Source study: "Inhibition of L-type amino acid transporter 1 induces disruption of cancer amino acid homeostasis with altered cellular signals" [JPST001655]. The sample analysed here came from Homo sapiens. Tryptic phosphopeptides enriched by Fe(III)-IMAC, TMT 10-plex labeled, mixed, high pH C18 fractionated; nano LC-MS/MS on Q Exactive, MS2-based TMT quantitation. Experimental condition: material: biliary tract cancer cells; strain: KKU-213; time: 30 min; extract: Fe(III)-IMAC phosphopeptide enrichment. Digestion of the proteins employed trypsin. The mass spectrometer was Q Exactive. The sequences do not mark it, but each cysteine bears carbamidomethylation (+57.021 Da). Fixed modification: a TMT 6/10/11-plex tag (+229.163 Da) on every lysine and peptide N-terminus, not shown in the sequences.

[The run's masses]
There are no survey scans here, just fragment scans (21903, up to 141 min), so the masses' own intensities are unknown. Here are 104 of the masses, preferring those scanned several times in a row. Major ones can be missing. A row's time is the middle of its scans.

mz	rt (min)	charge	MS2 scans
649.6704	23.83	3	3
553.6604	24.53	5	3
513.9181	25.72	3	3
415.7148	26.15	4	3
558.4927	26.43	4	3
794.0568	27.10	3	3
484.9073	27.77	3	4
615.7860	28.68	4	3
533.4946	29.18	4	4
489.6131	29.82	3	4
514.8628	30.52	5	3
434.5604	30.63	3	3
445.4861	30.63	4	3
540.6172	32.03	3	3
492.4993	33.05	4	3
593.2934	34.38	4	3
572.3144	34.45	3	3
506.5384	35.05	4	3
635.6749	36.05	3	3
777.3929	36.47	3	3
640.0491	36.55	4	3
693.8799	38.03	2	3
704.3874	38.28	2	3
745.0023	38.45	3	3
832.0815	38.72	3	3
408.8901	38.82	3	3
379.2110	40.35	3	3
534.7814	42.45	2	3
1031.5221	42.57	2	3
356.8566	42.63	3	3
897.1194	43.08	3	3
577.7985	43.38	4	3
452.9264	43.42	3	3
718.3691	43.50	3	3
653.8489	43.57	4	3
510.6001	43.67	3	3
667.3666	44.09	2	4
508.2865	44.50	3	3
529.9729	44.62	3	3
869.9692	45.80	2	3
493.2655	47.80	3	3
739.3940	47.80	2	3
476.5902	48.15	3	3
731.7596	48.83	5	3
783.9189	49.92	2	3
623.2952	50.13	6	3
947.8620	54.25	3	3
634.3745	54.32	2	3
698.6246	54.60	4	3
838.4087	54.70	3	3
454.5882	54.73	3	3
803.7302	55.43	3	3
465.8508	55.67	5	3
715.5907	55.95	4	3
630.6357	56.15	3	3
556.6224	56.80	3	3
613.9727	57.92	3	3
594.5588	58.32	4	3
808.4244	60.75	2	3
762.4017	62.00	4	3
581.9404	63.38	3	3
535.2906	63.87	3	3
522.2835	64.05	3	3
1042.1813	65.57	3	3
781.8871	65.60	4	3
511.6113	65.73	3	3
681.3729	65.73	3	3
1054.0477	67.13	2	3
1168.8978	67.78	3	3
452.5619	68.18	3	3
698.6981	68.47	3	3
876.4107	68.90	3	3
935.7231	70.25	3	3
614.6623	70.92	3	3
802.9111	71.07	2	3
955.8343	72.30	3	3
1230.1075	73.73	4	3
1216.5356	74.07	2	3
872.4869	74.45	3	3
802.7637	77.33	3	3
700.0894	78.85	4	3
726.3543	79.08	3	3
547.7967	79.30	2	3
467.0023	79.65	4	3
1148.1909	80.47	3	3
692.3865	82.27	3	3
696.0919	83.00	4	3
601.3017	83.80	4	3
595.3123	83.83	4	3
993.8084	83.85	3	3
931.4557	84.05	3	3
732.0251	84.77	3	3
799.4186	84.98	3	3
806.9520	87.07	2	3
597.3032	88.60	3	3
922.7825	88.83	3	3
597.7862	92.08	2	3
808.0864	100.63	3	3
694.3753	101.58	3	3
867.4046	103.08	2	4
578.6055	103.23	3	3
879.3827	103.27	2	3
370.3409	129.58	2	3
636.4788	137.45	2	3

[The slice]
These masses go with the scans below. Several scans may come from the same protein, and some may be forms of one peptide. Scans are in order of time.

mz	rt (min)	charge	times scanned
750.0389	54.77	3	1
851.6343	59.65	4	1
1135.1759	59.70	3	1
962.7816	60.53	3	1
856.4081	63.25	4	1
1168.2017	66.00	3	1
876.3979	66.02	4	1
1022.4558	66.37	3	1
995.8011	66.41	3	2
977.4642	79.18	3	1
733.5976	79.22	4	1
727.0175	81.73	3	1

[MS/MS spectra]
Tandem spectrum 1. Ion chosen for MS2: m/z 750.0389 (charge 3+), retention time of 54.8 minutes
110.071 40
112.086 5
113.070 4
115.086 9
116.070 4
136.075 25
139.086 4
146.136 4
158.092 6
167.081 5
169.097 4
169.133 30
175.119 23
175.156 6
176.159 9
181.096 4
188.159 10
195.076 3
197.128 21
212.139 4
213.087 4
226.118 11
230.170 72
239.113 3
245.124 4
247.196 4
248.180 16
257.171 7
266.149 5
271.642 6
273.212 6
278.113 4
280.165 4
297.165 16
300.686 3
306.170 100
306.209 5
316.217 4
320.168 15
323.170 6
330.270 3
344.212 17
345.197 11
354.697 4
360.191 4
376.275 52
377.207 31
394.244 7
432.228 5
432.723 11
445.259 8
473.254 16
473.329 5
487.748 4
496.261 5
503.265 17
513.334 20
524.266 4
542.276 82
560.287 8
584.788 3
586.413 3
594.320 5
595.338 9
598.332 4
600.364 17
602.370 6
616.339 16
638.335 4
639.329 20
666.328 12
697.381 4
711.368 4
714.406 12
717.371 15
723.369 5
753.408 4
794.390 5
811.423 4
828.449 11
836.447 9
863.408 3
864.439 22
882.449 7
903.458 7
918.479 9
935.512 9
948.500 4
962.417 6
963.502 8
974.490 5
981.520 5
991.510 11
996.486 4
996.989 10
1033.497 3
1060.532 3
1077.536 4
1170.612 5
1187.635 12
Possible sequences: {"NES[Phospho]PPQVPVYNNSHK": 0.90}
Marked peaks: 376.275 is y1 | 513.334 is y2 | 257.171 is y2^2+ | 600.364 is y3 | 300.686 is y3^2+ | 714.406 is y4 | 828.449 is y5 | 991.510 is y6 | 496.261 is y6^2+ | 1187.635 is y8 | 594.320 is y8^2+ | 344.212 is b1 | 473.254 is b2 | 962.417 is b6 | 697.381 is y4-NH3 | 811.423 is y5-NH3 | 974.490 is y6-NH3 | 487.748 is y6-NH3^2+ | 1170.612 is y8-NH3 | 542.276 is b3-H3PO4 | 639.329 is b4-H3PO4 | 864.439 is b6-H3PO4 | 963.502 is b7-H3PO4 | 316.217 is a1 | 445.259 is a2 | 323.170 is int. PPQ | 360.191 is int. PVY | 110.071 is immonium H | 136.075 is immonium Y | 230.170 is whole tag

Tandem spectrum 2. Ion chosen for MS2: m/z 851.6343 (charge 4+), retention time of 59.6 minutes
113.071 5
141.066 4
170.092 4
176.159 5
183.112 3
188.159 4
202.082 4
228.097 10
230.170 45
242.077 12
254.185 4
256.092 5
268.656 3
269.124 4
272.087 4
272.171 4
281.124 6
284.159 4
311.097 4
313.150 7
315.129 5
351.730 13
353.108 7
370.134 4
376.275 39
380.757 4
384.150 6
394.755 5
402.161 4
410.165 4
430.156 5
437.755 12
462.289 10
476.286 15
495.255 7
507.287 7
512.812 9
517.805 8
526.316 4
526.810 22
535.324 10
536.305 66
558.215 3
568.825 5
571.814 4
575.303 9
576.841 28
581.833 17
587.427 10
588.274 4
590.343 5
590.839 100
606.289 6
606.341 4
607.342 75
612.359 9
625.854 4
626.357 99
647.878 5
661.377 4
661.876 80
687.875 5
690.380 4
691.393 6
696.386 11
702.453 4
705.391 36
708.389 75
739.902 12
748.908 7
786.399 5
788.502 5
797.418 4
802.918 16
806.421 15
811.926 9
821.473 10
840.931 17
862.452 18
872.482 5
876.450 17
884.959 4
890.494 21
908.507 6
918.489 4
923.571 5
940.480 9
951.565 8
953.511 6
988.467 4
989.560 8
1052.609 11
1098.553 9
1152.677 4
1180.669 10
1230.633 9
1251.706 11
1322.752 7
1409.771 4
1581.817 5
Possible sequences: {"KGGSYTQAASSDS[Phospho]AQGS[Phospho]DVS[Phospho]LTACK": 0.85, "KGGSYTQAASS[Phospho]DSAQGS[Phospho]DVS[Phospho]LTACK": 0.10}
Marked peaks (first sequence): 376.275 is y1 | 536.305 is y2 | 268.656 is y2^2+ | 607.342 is y3 | 708.389 is y4 | 821.473 is y5 | 988.467 is y6 | 587.427 is b1 | 788.502 is b4 | 394.755 is b4^2+ | 951.565 is b5 | 476.286 is b5^2+ | 1052.609 is b6 | 526.810 is b6^2+ | 1180.669 is b7 | 590.839 is b7^2+ | 1251.706 is b8 | 626.357 is b8^2+ | 1322.752 is b9 | 661.876 is b9^2+ | 1409.771 is b10 | 705.391 is b10^2+ | 748.908 is b11^2+ | 806.421 is b12^2+ | 690.380 is y4-H2O | 890.494 is y6-H3PO4 | 989.560 is y7-H3PO4 | 517.805 is b6-H2O^2+ | 581.833 is b7-H2O^2+ | 696.386 is b10-H2O^2+ | 739.902 is b11-H2O^2+ | 797.418 is b12-H2O^2+ | 840.931 is b13-H3PO4^2+ | 876.450 is b14-H3PO4^2+ | 940.480 is b15-H3PO4^2+ | 923.571 is a5 | 1152.677 is a7 | 202.082 is int. GGS | 230.170 is whole tag

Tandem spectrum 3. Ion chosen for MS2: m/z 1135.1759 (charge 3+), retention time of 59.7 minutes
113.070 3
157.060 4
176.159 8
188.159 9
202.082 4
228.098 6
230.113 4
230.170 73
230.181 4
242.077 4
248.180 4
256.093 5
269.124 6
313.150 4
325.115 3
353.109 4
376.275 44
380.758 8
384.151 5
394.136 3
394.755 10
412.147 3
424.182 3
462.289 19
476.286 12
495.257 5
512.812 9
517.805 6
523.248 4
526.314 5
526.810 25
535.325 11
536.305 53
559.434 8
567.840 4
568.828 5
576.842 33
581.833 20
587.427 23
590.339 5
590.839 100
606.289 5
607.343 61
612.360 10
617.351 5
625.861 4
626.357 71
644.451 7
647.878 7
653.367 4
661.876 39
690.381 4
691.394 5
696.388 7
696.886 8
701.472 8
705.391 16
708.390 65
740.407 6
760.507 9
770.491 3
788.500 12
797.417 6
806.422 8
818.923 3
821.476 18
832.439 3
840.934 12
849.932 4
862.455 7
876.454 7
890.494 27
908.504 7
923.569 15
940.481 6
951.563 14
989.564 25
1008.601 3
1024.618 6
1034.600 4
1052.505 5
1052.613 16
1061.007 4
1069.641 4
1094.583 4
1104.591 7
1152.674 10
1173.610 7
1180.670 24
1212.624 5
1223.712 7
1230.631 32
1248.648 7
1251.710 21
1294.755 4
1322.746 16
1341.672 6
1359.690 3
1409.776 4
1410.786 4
The same neutral mass as scan 2, at another charge and at about the same time. The peaks in common include scan 2's b10, b10^2+, b12^2+, y1, y2, y3, y4 and y5.
Possible sequences: {"KGGSYTQAASSDS[Phospho]AQGS[Phospho]DVS[Phospho]LTACK": 0.60, "KGGSYTQAASS[Phospho]DSAQGS[Phospho]DVS[Phospho]LTACK": 0.35}
Marked peaks (first sequence): 376.275 is y1 | 536.305 is y2 | 607.343 is y3 | 708.390 is y4 | 821.476 is y5 | 587.427 is b1 | 644.451 is b2 | 701.472 is b3 | 788.500 is b4 | 394.755 is b4^2+ | 951.563 is b5 | 476.286 is b5^2+ | 1052.613 is b6 | 526.810 is b6^2+ | 1180.670 is b7 | 590.839 is b7^2+ | 1251.710 is b8 | 626.357 is b8^2+ | 1322.746 is b9 | 661.876 is b9^2+ | 1409.776 is b10 | 705.391 is b10^2+ | 806.422 is b12^2+ | 690.381 is y4-H2O | 890.494 is y6-H3PO4 | 989.564 is y7-H3PO4 | 1104.591 is y8-H3PO4 | 770.491 is b4-H2O | 1034.600 is b6-H2O | 517.805 is b6-H2O^2+ | 581.833 is b7-H2O^2+ | 617.351 is b8-H2O^2+ | 653.367 is b9-NH3^2+ | 696.388 is b10-H2O^2+ | 797.417 is b12-H2O^2+ | 840.934 is b13-H3PO4^2+ | 876.454 is b14-H3PO4^2+ | 940.481 is b15-H3PO4^2+ | 559.434 is a1 | 760.507 is a4 | 923.569 is a5 | 1024.618 is a6 | 1152.674 is a7 | 1223.712 is a8 | 1294.755 is a9 | 202.082 is int. GGS | 230.113 is int. TQ | 230.170 is whole tag | 696.886 is b10-H2O^2+ 13C | 1410.786 is b10 13C

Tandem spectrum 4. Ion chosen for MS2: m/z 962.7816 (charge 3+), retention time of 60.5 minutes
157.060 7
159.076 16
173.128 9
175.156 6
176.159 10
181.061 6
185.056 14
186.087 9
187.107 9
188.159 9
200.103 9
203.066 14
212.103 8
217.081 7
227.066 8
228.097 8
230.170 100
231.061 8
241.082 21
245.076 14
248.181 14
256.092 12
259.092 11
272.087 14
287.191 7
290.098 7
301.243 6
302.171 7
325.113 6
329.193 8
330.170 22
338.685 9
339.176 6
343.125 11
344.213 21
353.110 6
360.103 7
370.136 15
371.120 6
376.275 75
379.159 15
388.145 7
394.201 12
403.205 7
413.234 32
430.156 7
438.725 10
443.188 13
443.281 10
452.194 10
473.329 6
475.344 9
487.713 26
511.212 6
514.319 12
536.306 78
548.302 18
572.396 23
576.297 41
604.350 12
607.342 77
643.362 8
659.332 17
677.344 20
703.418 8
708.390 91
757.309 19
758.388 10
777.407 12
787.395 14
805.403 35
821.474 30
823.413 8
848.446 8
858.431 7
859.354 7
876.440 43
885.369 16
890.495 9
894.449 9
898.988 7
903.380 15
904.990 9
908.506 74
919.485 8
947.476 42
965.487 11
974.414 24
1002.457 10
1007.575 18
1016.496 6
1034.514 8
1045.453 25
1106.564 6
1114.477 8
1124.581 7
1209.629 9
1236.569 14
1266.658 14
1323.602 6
Relative to scan 2, this peptide measures about 517.19 Da lighter. Shared peaks include that scan's y1, y2, y3, y4 and y5.
Possible sequences: {"GGS[Phospho]YTQAASSDSAQGSDVSLTACK": 0.99}
Marked peaks: 376.275 is y1 | 536.306 is y2 | 607.342 is y3 | 708.390 is y4 | 821.474 is y5 | 908.506 is y6 | 1007.575 is y7 | 1209.629 is y9 | 1266.658 is y10 | 287.191 is b1 | 344.213 is b2 | 511.212 is b3 | 903.380 is b6 | 974.414 is b7 | 1045.453 is b8 | 890.495 is y6-H2O | 413.234 is b3-H3PO4 | 576.297 is b4-H3PO4 | 677.344 is b5-H3PO4 | 757.309 is b5-H2O | 805.403 is b6-H3PO4 | 885.369 is b6-H2O | 876.440 is b7-H3PO4 | 947.476 is b8-H3PO4 | 1034.514 is b9-H3PO4 | 1114.477 is b9-H2O | 1236.569 is b11-H3PO4 | 1323.602 is b12-H3PO4 | 159.076 is int. AS | 185.056 is int. SD-H2O | 186.087 is int. QG | 187.107 is int. VS | 200.103 is int. QA | 203.066 is int. SD | 272.087 is int. SSD-H2O | 290.098 is int. SSD | 302.171 is int. SLT | 388.145 is int. QGSD | 230.170 is whole tag

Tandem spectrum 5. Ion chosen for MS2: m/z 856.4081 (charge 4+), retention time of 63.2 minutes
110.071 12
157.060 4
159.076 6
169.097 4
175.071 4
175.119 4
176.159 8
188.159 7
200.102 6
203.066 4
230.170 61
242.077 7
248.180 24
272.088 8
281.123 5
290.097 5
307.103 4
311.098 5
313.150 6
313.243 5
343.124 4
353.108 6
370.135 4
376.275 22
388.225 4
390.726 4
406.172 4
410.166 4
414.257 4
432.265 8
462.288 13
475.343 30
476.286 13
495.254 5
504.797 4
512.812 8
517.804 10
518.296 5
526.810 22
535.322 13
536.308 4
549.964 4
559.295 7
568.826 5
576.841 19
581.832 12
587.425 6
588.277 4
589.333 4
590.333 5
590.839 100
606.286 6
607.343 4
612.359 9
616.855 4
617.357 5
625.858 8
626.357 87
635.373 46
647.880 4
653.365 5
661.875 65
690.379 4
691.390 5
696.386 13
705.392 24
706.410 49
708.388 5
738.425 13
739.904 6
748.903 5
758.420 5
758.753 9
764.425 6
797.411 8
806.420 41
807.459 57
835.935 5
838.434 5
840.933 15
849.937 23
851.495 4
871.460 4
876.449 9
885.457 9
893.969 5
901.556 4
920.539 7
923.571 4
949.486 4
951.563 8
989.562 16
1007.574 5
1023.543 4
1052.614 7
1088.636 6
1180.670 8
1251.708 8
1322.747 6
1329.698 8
Compared with scan 2, the neutral mass is about 19.10 Da heavier. Recurring here: scan 2's b7^2+, b8, b8^2+, b9, b9^2+, b10^2+, b11^2+ and b12^2+.
Possible sequences: {"KGGSYTQAASSDSAQGS[Phospho]DVS[Phospho]LTACKV": 0.90}
Marked peaks: 475.343 is y2 | 635.373 is y3 | 706.410 is y4 | 807.459 is y5 | 920.539 is y6 | 587.425 is b1 | 951.563 is b5 | 476.286 is b5^2+ | 1052.614 is b6 | 526.810 is b6^2+ | 1180.670 is b7 | 590.839 is b7^2+ | 1251.708 is b8 | 626.357 is b8^2+ | 1322.747 is b9 | 661.875 is b9^2+ | 705.392 is b10^2+ | 748.903 is b11^2+ | 806.420 is b12^2+ | 849.937 is b13^2+ | 885.457 is b14^2+ | 949.486 is b15^2+ | 989.562 is y7-H3PO4 | 1088.636 is y8-H3PO4 | 517.804 is b6-H2O^2+ | 518.296 is b6-NH3^2+ | 581.832 is b7-H2O^2+ | 617.357 is b8-H2O^2+ | 653.365 is b9-NH3^2+ | 696.386 is b10-H2O^2+ | 739.904 is b11-H2O^2+ | 797.411 is b12-H2O^2+ | 840.933 is b13-H2O^2+ | 876.449 is b14-H2O^2+ | 923.571 is a5 | 157.060 is int. SS-H2O | 159.076 is int. AS | 175.071 is int. SS | 200.102 is int. QA | 203.066 is int. SD | 272.088 is int. SSD-H2O | 290.097 is int. SSD | 589.333 is int. ACK | 690.379 is int. TACK | 230.170 is whole tag

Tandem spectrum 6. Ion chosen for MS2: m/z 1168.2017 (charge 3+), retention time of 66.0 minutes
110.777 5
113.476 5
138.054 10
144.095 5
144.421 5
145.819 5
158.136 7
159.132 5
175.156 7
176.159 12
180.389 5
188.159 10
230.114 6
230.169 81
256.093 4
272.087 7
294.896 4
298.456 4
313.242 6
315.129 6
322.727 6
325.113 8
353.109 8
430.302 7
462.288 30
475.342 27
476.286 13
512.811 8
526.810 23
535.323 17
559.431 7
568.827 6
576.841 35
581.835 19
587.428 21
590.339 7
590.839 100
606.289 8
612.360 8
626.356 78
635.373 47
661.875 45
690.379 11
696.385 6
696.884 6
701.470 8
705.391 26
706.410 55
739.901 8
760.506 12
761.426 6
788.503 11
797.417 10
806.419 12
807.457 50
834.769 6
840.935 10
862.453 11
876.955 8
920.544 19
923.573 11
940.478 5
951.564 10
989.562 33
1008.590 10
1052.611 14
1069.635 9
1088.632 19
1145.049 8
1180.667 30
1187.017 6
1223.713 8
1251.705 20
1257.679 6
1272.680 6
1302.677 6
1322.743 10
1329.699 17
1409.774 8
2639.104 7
Against scan 5, the neutral mass is about 79.98 Da heavier. The peaks in common include scan 5's b9, b9^2+, b10^2+, y2, y3, y4, y5 and y6.
Possible sequences: {"KGGSYTQAASS[Phospho]DSAQGS[Phospho]DVS[Phospho]LTACKV": 0.80, "KGGSYTQAASSDS[Phospho]AQGS[Phospho]DVS[Phospho]LTACKV": 0.15}
Marked peaks (first sequence): 475.342 is y2 | 635.373 is y3 | 706.410 is y4 | 807.457 is y5 | 920.544 is y6 | 587.428 is b1 | 322.727 is b2^2+ | 701.470 is b3 | 788.503 is b4 | 951.564 is b5 | 476.286 is b5^2+ | 1052.611 is b6 | 526.810 is b6^2+ | 1180.667 is b7 | 590.839 is b7^2+ | 1251.705 is b8 | 626.356 is b8^2+ | 1322.743 is b9 | 661.875 is b9^2+ | 1409.774 is b10 | 705.391 is b10^2+ | 989.562 is y7-H3PO4 | 1088.632 is y8-H3PO4 | 581.835 is b7-H2O^2+ | 696.385 is b10-H2O^2+ | 696.884 is b10-NH3^2+ | 739.901 is b11-H3PO4^2+ | 797.417 is b12-H3PO4^2+ | 840.935 is b13-H3PO4^2+ | 940.478 is b15-H3PO4^2+ | 559.431 is a1 | 760.506 is a4 | 923.573 is a5 | 1223.713 is a8 | 230.114 is int. TQ | 690.379 is int. TACK | 230.169 is whole tag

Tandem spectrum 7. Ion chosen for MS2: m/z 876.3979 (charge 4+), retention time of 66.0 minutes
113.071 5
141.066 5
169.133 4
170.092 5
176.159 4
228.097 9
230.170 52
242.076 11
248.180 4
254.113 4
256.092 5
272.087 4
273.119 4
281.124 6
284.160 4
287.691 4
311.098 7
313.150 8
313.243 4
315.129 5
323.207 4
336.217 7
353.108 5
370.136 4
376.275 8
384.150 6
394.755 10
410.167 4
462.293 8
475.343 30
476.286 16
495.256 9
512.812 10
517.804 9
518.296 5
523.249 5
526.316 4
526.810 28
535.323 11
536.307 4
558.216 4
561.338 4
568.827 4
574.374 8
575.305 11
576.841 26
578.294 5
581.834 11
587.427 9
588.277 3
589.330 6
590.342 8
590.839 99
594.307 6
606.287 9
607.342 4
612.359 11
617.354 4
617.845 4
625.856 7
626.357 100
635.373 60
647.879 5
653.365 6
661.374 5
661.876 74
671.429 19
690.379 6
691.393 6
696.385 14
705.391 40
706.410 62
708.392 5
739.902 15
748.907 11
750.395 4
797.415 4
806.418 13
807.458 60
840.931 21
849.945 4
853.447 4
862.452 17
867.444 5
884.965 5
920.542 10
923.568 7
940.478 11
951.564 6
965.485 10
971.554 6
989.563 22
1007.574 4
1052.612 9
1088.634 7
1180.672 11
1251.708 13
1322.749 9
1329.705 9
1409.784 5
Against scan 5, this peptide measures about 79.96 Da heavier. Recurring here: that scan's b10^2+, b11^2+, b12^2+, y2, y3, y4, y5 and y6.
Possible sequences: {"KGGSYTQAASSDS[Phospho]AQGS[Phospho]DVS[Phospho]LTACKV": 0.55, "KGGSYTQAASS[Phospho]DSAQGS[Phospho]DVS[Phospho]LTACKV": 0.30, "KGGSYTQAAS[Phospho]SDSAQGS[Phospho]DVS[Phospho]LTACKV": 0.10}
Marked peaks (first sequence): 475.343 is y2 | 635.373 is y3 | 706.410 is y4 | 807.458 is y5 | 920.542 is y6 | 587.427 is b1 | 394.755 is b4^2+ | 951.564 is b5 | 476.286 is b5^2+ | 1052.612 is b6 | 526.810 is b6^2+ | 1180.672 is b7 | 590.839 is b7^2+ | 1251.708 is b8 | 626.357 is b8^2+ | 1322.749 is b9 | 661.876 is b9^2+ | 1409.784 is b10 | 705.391 is b10^2+ | 748.907 is b11^2+ | 806.418 is b12^2+ | 989.563 is y7-H3PO4 | 1088.634 is y8-H3PO4 | 517.804 is b6-H2O^2+ | 518.296 is b6-NH3^2+ | 581.834 is b7-H2O^2+ | 617.354 is b8-H2O^2+ | 617.845 is b8-NH3^2+ | 653.365 is b9-NH3^2+ | 696.385 is b10-H2O^2+ | 739.902 is b11-H2O^2+ | 797.415 is b12-H2O^2+ | 840.931 is b13-H3PO4^2+ | 940.478 is b15-H3PO4^2+ | 923.568 is a5 | 589.330 is int. ACK | 690.379 is int. TACK | 230.170 is whole tag

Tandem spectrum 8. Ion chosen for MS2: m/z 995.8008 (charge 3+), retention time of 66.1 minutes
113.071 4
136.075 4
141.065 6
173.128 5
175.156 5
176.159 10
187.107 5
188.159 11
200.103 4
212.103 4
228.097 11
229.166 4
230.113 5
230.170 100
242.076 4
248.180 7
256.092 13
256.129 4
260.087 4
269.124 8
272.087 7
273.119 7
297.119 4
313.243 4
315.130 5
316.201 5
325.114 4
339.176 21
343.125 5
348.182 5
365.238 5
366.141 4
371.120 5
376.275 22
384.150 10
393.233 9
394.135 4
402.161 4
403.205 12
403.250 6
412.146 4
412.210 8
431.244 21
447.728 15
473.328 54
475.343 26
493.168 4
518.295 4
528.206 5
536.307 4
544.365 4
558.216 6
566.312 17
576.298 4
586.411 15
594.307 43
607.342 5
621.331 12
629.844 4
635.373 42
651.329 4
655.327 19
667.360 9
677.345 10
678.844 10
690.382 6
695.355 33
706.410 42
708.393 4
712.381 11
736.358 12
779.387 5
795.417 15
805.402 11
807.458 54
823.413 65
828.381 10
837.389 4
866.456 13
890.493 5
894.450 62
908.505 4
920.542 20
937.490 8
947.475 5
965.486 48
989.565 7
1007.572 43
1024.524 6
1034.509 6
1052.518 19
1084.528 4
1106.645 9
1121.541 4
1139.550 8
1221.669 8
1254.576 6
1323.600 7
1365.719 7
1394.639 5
Compared with scan 4, this peptide measures about 99.06 Da heavier. Moved by the same mass: scan 4's y1 to 475.343 (y2 here), y2 to 635.373 (y3 here), y3 to 706.410 (y4 here), y4 to 807.458 (y5 here), y5 to 920.542 (y6 here).
Possible sequences: {"GGSYTQAASSDS[Phospho]AQGSDVSLTACKV": 0.85, "GGSYTQAASSDSAQGS[Phospho]DVSLTACKV": 0.10}
Marked peaks (first sequence): 475.343 is y2 | 635.373 is y3 | 706.410 is y4 | 807.458 is y5 | 920.542 is y6 | 1007.572 is y7 | 1106.645 is y8 | 1221.669 is y9 | 1365.719 is y11 | 431.244 is b3 | 594.307 is b4 | 695.355 is b5 | 823.413 is b6 | 894.450 is b7 | 965.486 is b8 | 1052.518 is b9 | 1139.550 is b10 | 1254.576 is b11 | 989.565 is y7-H2O | 576.298 is b4-H2O | 677.345 is b5-H2O | 805.402 is b6-H2O | 947.475 is b8-H2O | 1034.509 is b9-H2O | 1121.541 is b10-H2O | 1323.600 is b12-H3PO4 | 1394.639 is b13-H3PO4 | 403.250 is a3 | 566.312 is a4 | 667.360 is a5 | 795.417 is a6 | 866.456 is a7 | 937.490 is a8 | 1024.524 is a9 | 187.107 is int. VS | 200.103 is int. QA | 212.103 is int. TQ-H2O | 230.113 is int. TQ | 242.076 is int. GSD-H2O | 260.087 is int. GSD | 273.119 is int. QGS | 518.295 is int. CK | 690.382 is int. TACK | 136.075 is immonium Y | 230.170 is whole tag

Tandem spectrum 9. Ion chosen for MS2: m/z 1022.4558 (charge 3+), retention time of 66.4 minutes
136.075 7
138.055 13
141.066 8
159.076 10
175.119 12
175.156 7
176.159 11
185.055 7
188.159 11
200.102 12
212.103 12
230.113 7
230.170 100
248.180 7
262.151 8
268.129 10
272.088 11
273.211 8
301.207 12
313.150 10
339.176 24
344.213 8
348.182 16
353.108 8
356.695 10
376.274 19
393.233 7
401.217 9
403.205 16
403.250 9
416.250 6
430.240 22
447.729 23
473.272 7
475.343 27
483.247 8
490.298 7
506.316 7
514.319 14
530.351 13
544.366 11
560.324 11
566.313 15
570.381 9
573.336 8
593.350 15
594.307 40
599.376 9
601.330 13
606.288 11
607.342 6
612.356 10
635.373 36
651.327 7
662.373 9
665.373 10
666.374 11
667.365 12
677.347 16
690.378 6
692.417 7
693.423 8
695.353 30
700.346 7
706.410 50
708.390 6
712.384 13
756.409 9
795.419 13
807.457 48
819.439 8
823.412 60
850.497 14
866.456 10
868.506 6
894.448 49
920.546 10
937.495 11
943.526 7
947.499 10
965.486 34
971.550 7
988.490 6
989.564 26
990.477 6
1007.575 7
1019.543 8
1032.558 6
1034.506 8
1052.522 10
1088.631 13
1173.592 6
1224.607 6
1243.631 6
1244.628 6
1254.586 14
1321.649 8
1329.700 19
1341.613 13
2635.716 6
Relative to scan 8, this peptide measures about 79.97 Da heavier. Shared peaks include that scan's b8, b9, b11, y2, y3, y4, y5 and y6.
Possible sequences: {"GGSYTQAASSDSAQGS[Phospho]DVS[Phospho]LTACKV": 0.95}
Marked peaks: 475.343 is y2 | 635.373 is y3 | 706.410 is y4 | 807.457 is y5 | 920.546 is y6 | 651.327 is y9^2+ | 344.213 is b2 | 594.307 is b4 | 695.353 is b5 | 823.412 is b6 | 894.448 is b7 | 965.486 is b8 | 1052.522 is b9 | 1254.586 is b11 | 1341.613 is b12 | 989.564 is y7-H3PO4 | 1088.631 is y8-H3PO4 | 677.347 is b5-H2O | 1034.506 is b9-H2O | 403.250 is a3 | 566.313 is a4 | 795.419 is a6 | 866.456 is a7 | 937.495 is a8 | 212.103 is int. AAS-H2O | 230.113 is int. AAS | 690.378 is int. TACK | 136.075 is immonium Y | 230.170 is whole tag

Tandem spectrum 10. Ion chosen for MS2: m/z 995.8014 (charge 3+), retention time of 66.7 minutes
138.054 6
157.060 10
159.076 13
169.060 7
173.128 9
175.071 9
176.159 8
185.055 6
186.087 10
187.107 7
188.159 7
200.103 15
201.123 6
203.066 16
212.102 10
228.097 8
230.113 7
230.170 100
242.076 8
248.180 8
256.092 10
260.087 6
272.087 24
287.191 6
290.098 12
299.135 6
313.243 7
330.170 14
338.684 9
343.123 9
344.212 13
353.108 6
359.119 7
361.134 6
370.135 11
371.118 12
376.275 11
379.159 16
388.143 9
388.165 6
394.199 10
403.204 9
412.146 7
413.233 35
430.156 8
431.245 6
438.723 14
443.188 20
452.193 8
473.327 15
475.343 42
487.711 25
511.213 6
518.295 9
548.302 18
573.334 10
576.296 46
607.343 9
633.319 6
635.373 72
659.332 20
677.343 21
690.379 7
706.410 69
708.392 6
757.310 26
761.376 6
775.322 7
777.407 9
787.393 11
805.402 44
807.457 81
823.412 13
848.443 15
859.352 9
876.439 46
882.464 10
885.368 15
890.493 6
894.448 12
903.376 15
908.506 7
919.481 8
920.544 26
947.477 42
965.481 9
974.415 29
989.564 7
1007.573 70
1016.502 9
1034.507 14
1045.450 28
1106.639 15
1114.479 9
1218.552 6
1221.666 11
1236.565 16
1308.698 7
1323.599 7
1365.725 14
The same precursor as scan 8. A modification may sit on another residue here, which would move the fragments between the two sites. Recurring here: that scan's y3, y4, y5, y6, y7, y8, y9 and y11.
Possible sequences: {"GGS[Phospho]YTQAASSDSAQGSDVSLTACKV": 0.99}
Marked peaks: 475.343 is y2 | 635.373 is y3 | 706.410 is y4 | 807.457 is y5 | 920.544 is y6 | 1007.573 is y7 | 1106.639 is y8 | 1221.666 is y9 | 1308.698 is y10 | 1365.725 is y11 | 287.191 is b1 | 344.212 is b2 | 511.213 is b3 | 775.322 is b5 | 903.376 is b6 | 974.415 is b7 | 1045.450 is b8 | 989.564 is y7-H2O | 413.233 is b3-H3PO4 | 576.296 is b4-H3PO4 | 677.343 is b5-H3PO4 | 757.310 is b5-H2O | 805.402 is b6-H3PO4 | 885.368 is b6-H2O | 876.439 is b7-H3PO4 | 947.477 is b8-H3PO4 | 1034.507 is b9-H3PO4 | 1114.479 is b9-H2O | 1236.565 is b11-H3PO4 | 1323.599 is b12-H3PO4 | 157.060 is int. SS-H2O | 159.076 is int. AS | 173.128 is int. SL-CO | 175.071 is int. SS | 185.055 is int. SD-H2O | 186.087 is int. QG | 187.107 is int. VS | 200.103 is int. QA | 201.123 is int. SL | 203.066 is int. SD | 212.102 is int. TQ-H2O | 230.113 is int. TQ | 242.076 is int. GSD-H2O | 260.087 is int. GSD | 272.087 is int. SSD-H2O | 290.098 is int. SSD | 361.134 is int. ASSD | 388.143 is int. QGSD | 518.295 is int. CK | 690.379 is int. TACK | 230.170 is whole tag

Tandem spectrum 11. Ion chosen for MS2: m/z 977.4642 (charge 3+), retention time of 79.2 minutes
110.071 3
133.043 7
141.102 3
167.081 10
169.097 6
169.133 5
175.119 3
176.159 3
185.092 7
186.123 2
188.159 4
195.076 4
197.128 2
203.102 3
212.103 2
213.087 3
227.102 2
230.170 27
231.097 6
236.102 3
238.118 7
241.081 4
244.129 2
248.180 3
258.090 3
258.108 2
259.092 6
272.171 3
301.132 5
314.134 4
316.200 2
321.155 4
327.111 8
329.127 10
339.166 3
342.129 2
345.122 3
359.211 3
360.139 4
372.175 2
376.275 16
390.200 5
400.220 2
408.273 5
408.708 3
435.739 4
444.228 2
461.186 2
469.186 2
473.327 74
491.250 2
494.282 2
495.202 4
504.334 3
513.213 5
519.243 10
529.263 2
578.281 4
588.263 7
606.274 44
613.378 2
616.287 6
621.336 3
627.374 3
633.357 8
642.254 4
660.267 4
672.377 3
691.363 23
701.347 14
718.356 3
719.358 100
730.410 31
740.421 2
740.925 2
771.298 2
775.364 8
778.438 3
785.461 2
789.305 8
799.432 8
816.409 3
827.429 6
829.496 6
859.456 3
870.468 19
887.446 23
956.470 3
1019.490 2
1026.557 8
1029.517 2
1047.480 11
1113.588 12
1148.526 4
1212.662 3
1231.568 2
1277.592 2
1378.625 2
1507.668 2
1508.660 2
Possible sequences: {"CESIPACTTEELVSGVAS[Phospho]PCPK": 0.99}
Marked peaks: 376.275 is y1 | 473.327 is y2 | 633.357 is y3 | 730.410 is y4 | 390.200 is b1 | 519.243 is b2 | 606.274 is b3 | 719.358 is b4 | 816.409 is b5 | 887.446 is b6 | 1047.480 is b7 | 1148.526 is b8 | 1378.625 is b10 | 1507.668 is b11 | 799.432 is y5-H3PO4 | 400.220 is y5-H3PO4^2+ | 870.468 is y6-H3PO4 | 435.739 is y6-H3PO4^2+ | 1026.557 is y8-H3PO4 | 1113.588 is y9-H3PO4 | 1212.662 is y10-H3PO4 | 588.263 is b3-H2O | 701.347 is b4-H2O | 1231.568 is b9-H2O | 491.250 is a2 | 578.281 is a3 | 691.363 is a4 | 859.456 is a6 | 141.102 is int. PA-CO | 169.097 is int. PA | 185.092 is int. TT-H2O | 203.102 is int. TT | 213.087 is int. TE-H2O | 231.097 is int. TE | 241.081 is int. EE-H2O | 244.129 is int. VSG | 258.090 is int. PC | 259.092 is int. EE | 329.127 is int. PAC | 342.129 is int. TEE-H2O | 360.139 is int. TEE | 372.175 is int. EEL | 461.186 is int. TTEE | 660.267 is int. PACTTE | 133.043 is immonium C(cam) | 230.170 is whole tag | 1508.660 is b11 13C

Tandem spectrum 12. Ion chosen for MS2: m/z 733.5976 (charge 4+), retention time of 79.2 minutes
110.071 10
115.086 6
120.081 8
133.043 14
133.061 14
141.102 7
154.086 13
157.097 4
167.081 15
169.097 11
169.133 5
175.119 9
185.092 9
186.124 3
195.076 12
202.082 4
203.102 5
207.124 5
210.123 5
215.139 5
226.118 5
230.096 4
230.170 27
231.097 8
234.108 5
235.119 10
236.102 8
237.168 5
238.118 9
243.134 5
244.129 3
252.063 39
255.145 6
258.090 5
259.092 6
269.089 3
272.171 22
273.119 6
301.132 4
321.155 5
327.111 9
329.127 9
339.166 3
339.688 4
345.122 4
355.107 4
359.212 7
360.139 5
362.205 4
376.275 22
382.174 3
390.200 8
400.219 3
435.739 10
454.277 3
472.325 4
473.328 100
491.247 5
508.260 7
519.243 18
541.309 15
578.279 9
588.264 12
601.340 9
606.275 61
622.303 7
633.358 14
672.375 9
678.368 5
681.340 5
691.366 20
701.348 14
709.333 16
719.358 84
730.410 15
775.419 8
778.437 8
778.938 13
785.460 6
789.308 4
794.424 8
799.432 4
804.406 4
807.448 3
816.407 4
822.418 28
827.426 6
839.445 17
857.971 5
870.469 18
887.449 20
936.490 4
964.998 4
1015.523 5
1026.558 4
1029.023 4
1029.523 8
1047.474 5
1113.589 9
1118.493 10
Possible sequences: {"CESIPACTTEELVSGVAS[Phospho]PCPK as its M+1 isotope": 0.99}
Marked peaks: 376.275 is y1 | 473.328 is y2 | 237.168 is y2^2+ | 633.358 is y3 | 730.410 is y4 | 390.200 is b1 | 519.243 is b2 | 606.275 is b3 | 719.358 is b4 | 816.407 is b5 | 887.449 is b6 | 1047.474 is b7 | 799.432 is y5-H3PO4 | 400.219 is y5-H3PO4^2+ | 870.469 is y6-H3PO4 | 435.739 is y6-H3PO4^2+ | 1026.558 is y8-H3PO4 | 1113.589 is y9-H3PO4 | 588.264 is b3-H2O | 701.348 is b4-H2O | 362.205 is a1 | 491.247 is a2 | 578.279 is a3 | 691.366 is a4 | 141.102 is int. PA-CO | 157.097 is int. GV | 169.097 is int. PA | 185.092 is int. TT-H2O | 203.102 is int. TT | 215.139 is int. EL-CO | 226.118 is int. VSG-H2O | 230.096 is int. PC-CO | 231.097 is int. TE | 243.134 is int. EL | 244.129 is int. VSG | 258.090 is int. PC | 259.092 is int. EE | 329.127 is int. PAC | 360.139 is int. TEE | 133.043 is immonium C(cam) | 230.170 is whole tag

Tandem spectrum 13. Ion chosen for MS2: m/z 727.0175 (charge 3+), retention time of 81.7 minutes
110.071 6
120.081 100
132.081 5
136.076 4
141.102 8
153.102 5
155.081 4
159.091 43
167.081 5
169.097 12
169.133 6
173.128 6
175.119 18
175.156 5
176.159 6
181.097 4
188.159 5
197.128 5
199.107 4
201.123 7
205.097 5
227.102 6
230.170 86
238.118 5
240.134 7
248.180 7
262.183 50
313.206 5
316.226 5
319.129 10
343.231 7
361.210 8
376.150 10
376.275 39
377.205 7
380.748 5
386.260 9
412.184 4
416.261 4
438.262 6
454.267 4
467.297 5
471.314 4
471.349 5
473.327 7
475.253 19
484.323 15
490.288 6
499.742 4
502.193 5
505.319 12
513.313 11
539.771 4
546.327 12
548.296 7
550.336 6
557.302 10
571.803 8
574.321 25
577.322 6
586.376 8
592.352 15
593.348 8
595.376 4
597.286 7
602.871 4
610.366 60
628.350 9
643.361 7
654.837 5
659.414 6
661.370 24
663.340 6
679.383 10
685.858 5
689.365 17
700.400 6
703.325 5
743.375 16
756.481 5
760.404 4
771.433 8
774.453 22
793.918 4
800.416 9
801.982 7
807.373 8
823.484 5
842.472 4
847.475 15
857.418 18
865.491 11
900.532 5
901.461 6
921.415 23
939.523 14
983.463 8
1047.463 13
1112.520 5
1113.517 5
Possible sequences: {"M[Oxidation]ISDDNWSLLS[Phospho]SEK": 0.75, "M[Oxidation]ISDDNWS[Phospho]LLSSEK": 0.25}
Marked peaks (first sequence): 376.275 is y1 | 505.319 is y2 | 592.352 is y3 | 377.205 is b1 | 490.288 is b2 | 577.322 is b3 | 807.373 is b5 | 921.415 is b6 | 661.370 is y4-H3PO4 | 774.453 is y5-H3PO4 | 628.350 is b4-CH4SO | 743.375 is b5-CH4SO | 857.418 is b6-CH4SO | 159.091 is immonium W | 230.170 is whole tag

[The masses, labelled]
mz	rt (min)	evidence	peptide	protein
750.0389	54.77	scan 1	NES[Phospho]PPQVPVYNNSHK	CASP8AP2
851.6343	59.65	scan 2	KGGSYTQAASSDS[Phospho]AQGS[Phospho]DVS[Phospho]LTACK (site uncertain)	HLA-A
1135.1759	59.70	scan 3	KGGSYTQAASSDS[Phospho]AQGS[Phospho]DVS[Phospho]LTACK (site uncertain)	HLA-A
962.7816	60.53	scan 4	GGS[Phospho]YTQAASSDSAQGSDVSLTACK	HLA-A
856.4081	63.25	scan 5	KGGSYTQAASSDSAQGS[Phospho]DVS[Phospho]LTACKV	HLA-A
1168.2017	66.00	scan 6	KGGSYTQAASS[Phospho]DSAQGS[Phospho]DVS[Phospho]LTACKV (site uncertain)	HLA-A
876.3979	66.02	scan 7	KGGSYTQAASSDS[Phospho]AQGS[Phospho]DVS[Phospho]LTACKV (site uncertain)	HLA-A
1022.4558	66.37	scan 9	GGSYTQAASSDSAQGS[Phospho]DVS[Phospho]LTACKV	HLA-A
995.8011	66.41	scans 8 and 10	GGS[Phospho]YTQAASSDSAQGSDVSLTACKV	HLA-A
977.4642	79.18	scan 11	CESIPACTTEELVSGVAS[Phospho]PCPK	CASP8AP2
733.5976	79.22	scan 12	CESIPACTTEELVSGVAS[Phospho]PCPK as its M+1 isotope	CASP8AP2
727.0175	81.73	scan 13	M[Oxidation]ISDDNWSLLS[Phospho]SEK (site uncertain)	CASP8AP2

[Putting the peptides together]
- Scans 1, 11, 12 and 13: 3 peptides of CASP8-associated protein 2 (CASP8AP2, Q9UKL3). These scans cover residues 873-887 and 1351-1386 of its 1982 residues.
- Scans 2, 3, 4, 5, 6, 7, 8, 9 and 10: 4 peptides of HLA class I histocompatibility antigen, A alpha chain (HLA-A, P04439). These scans cover residues 340-365 of its 365 residues.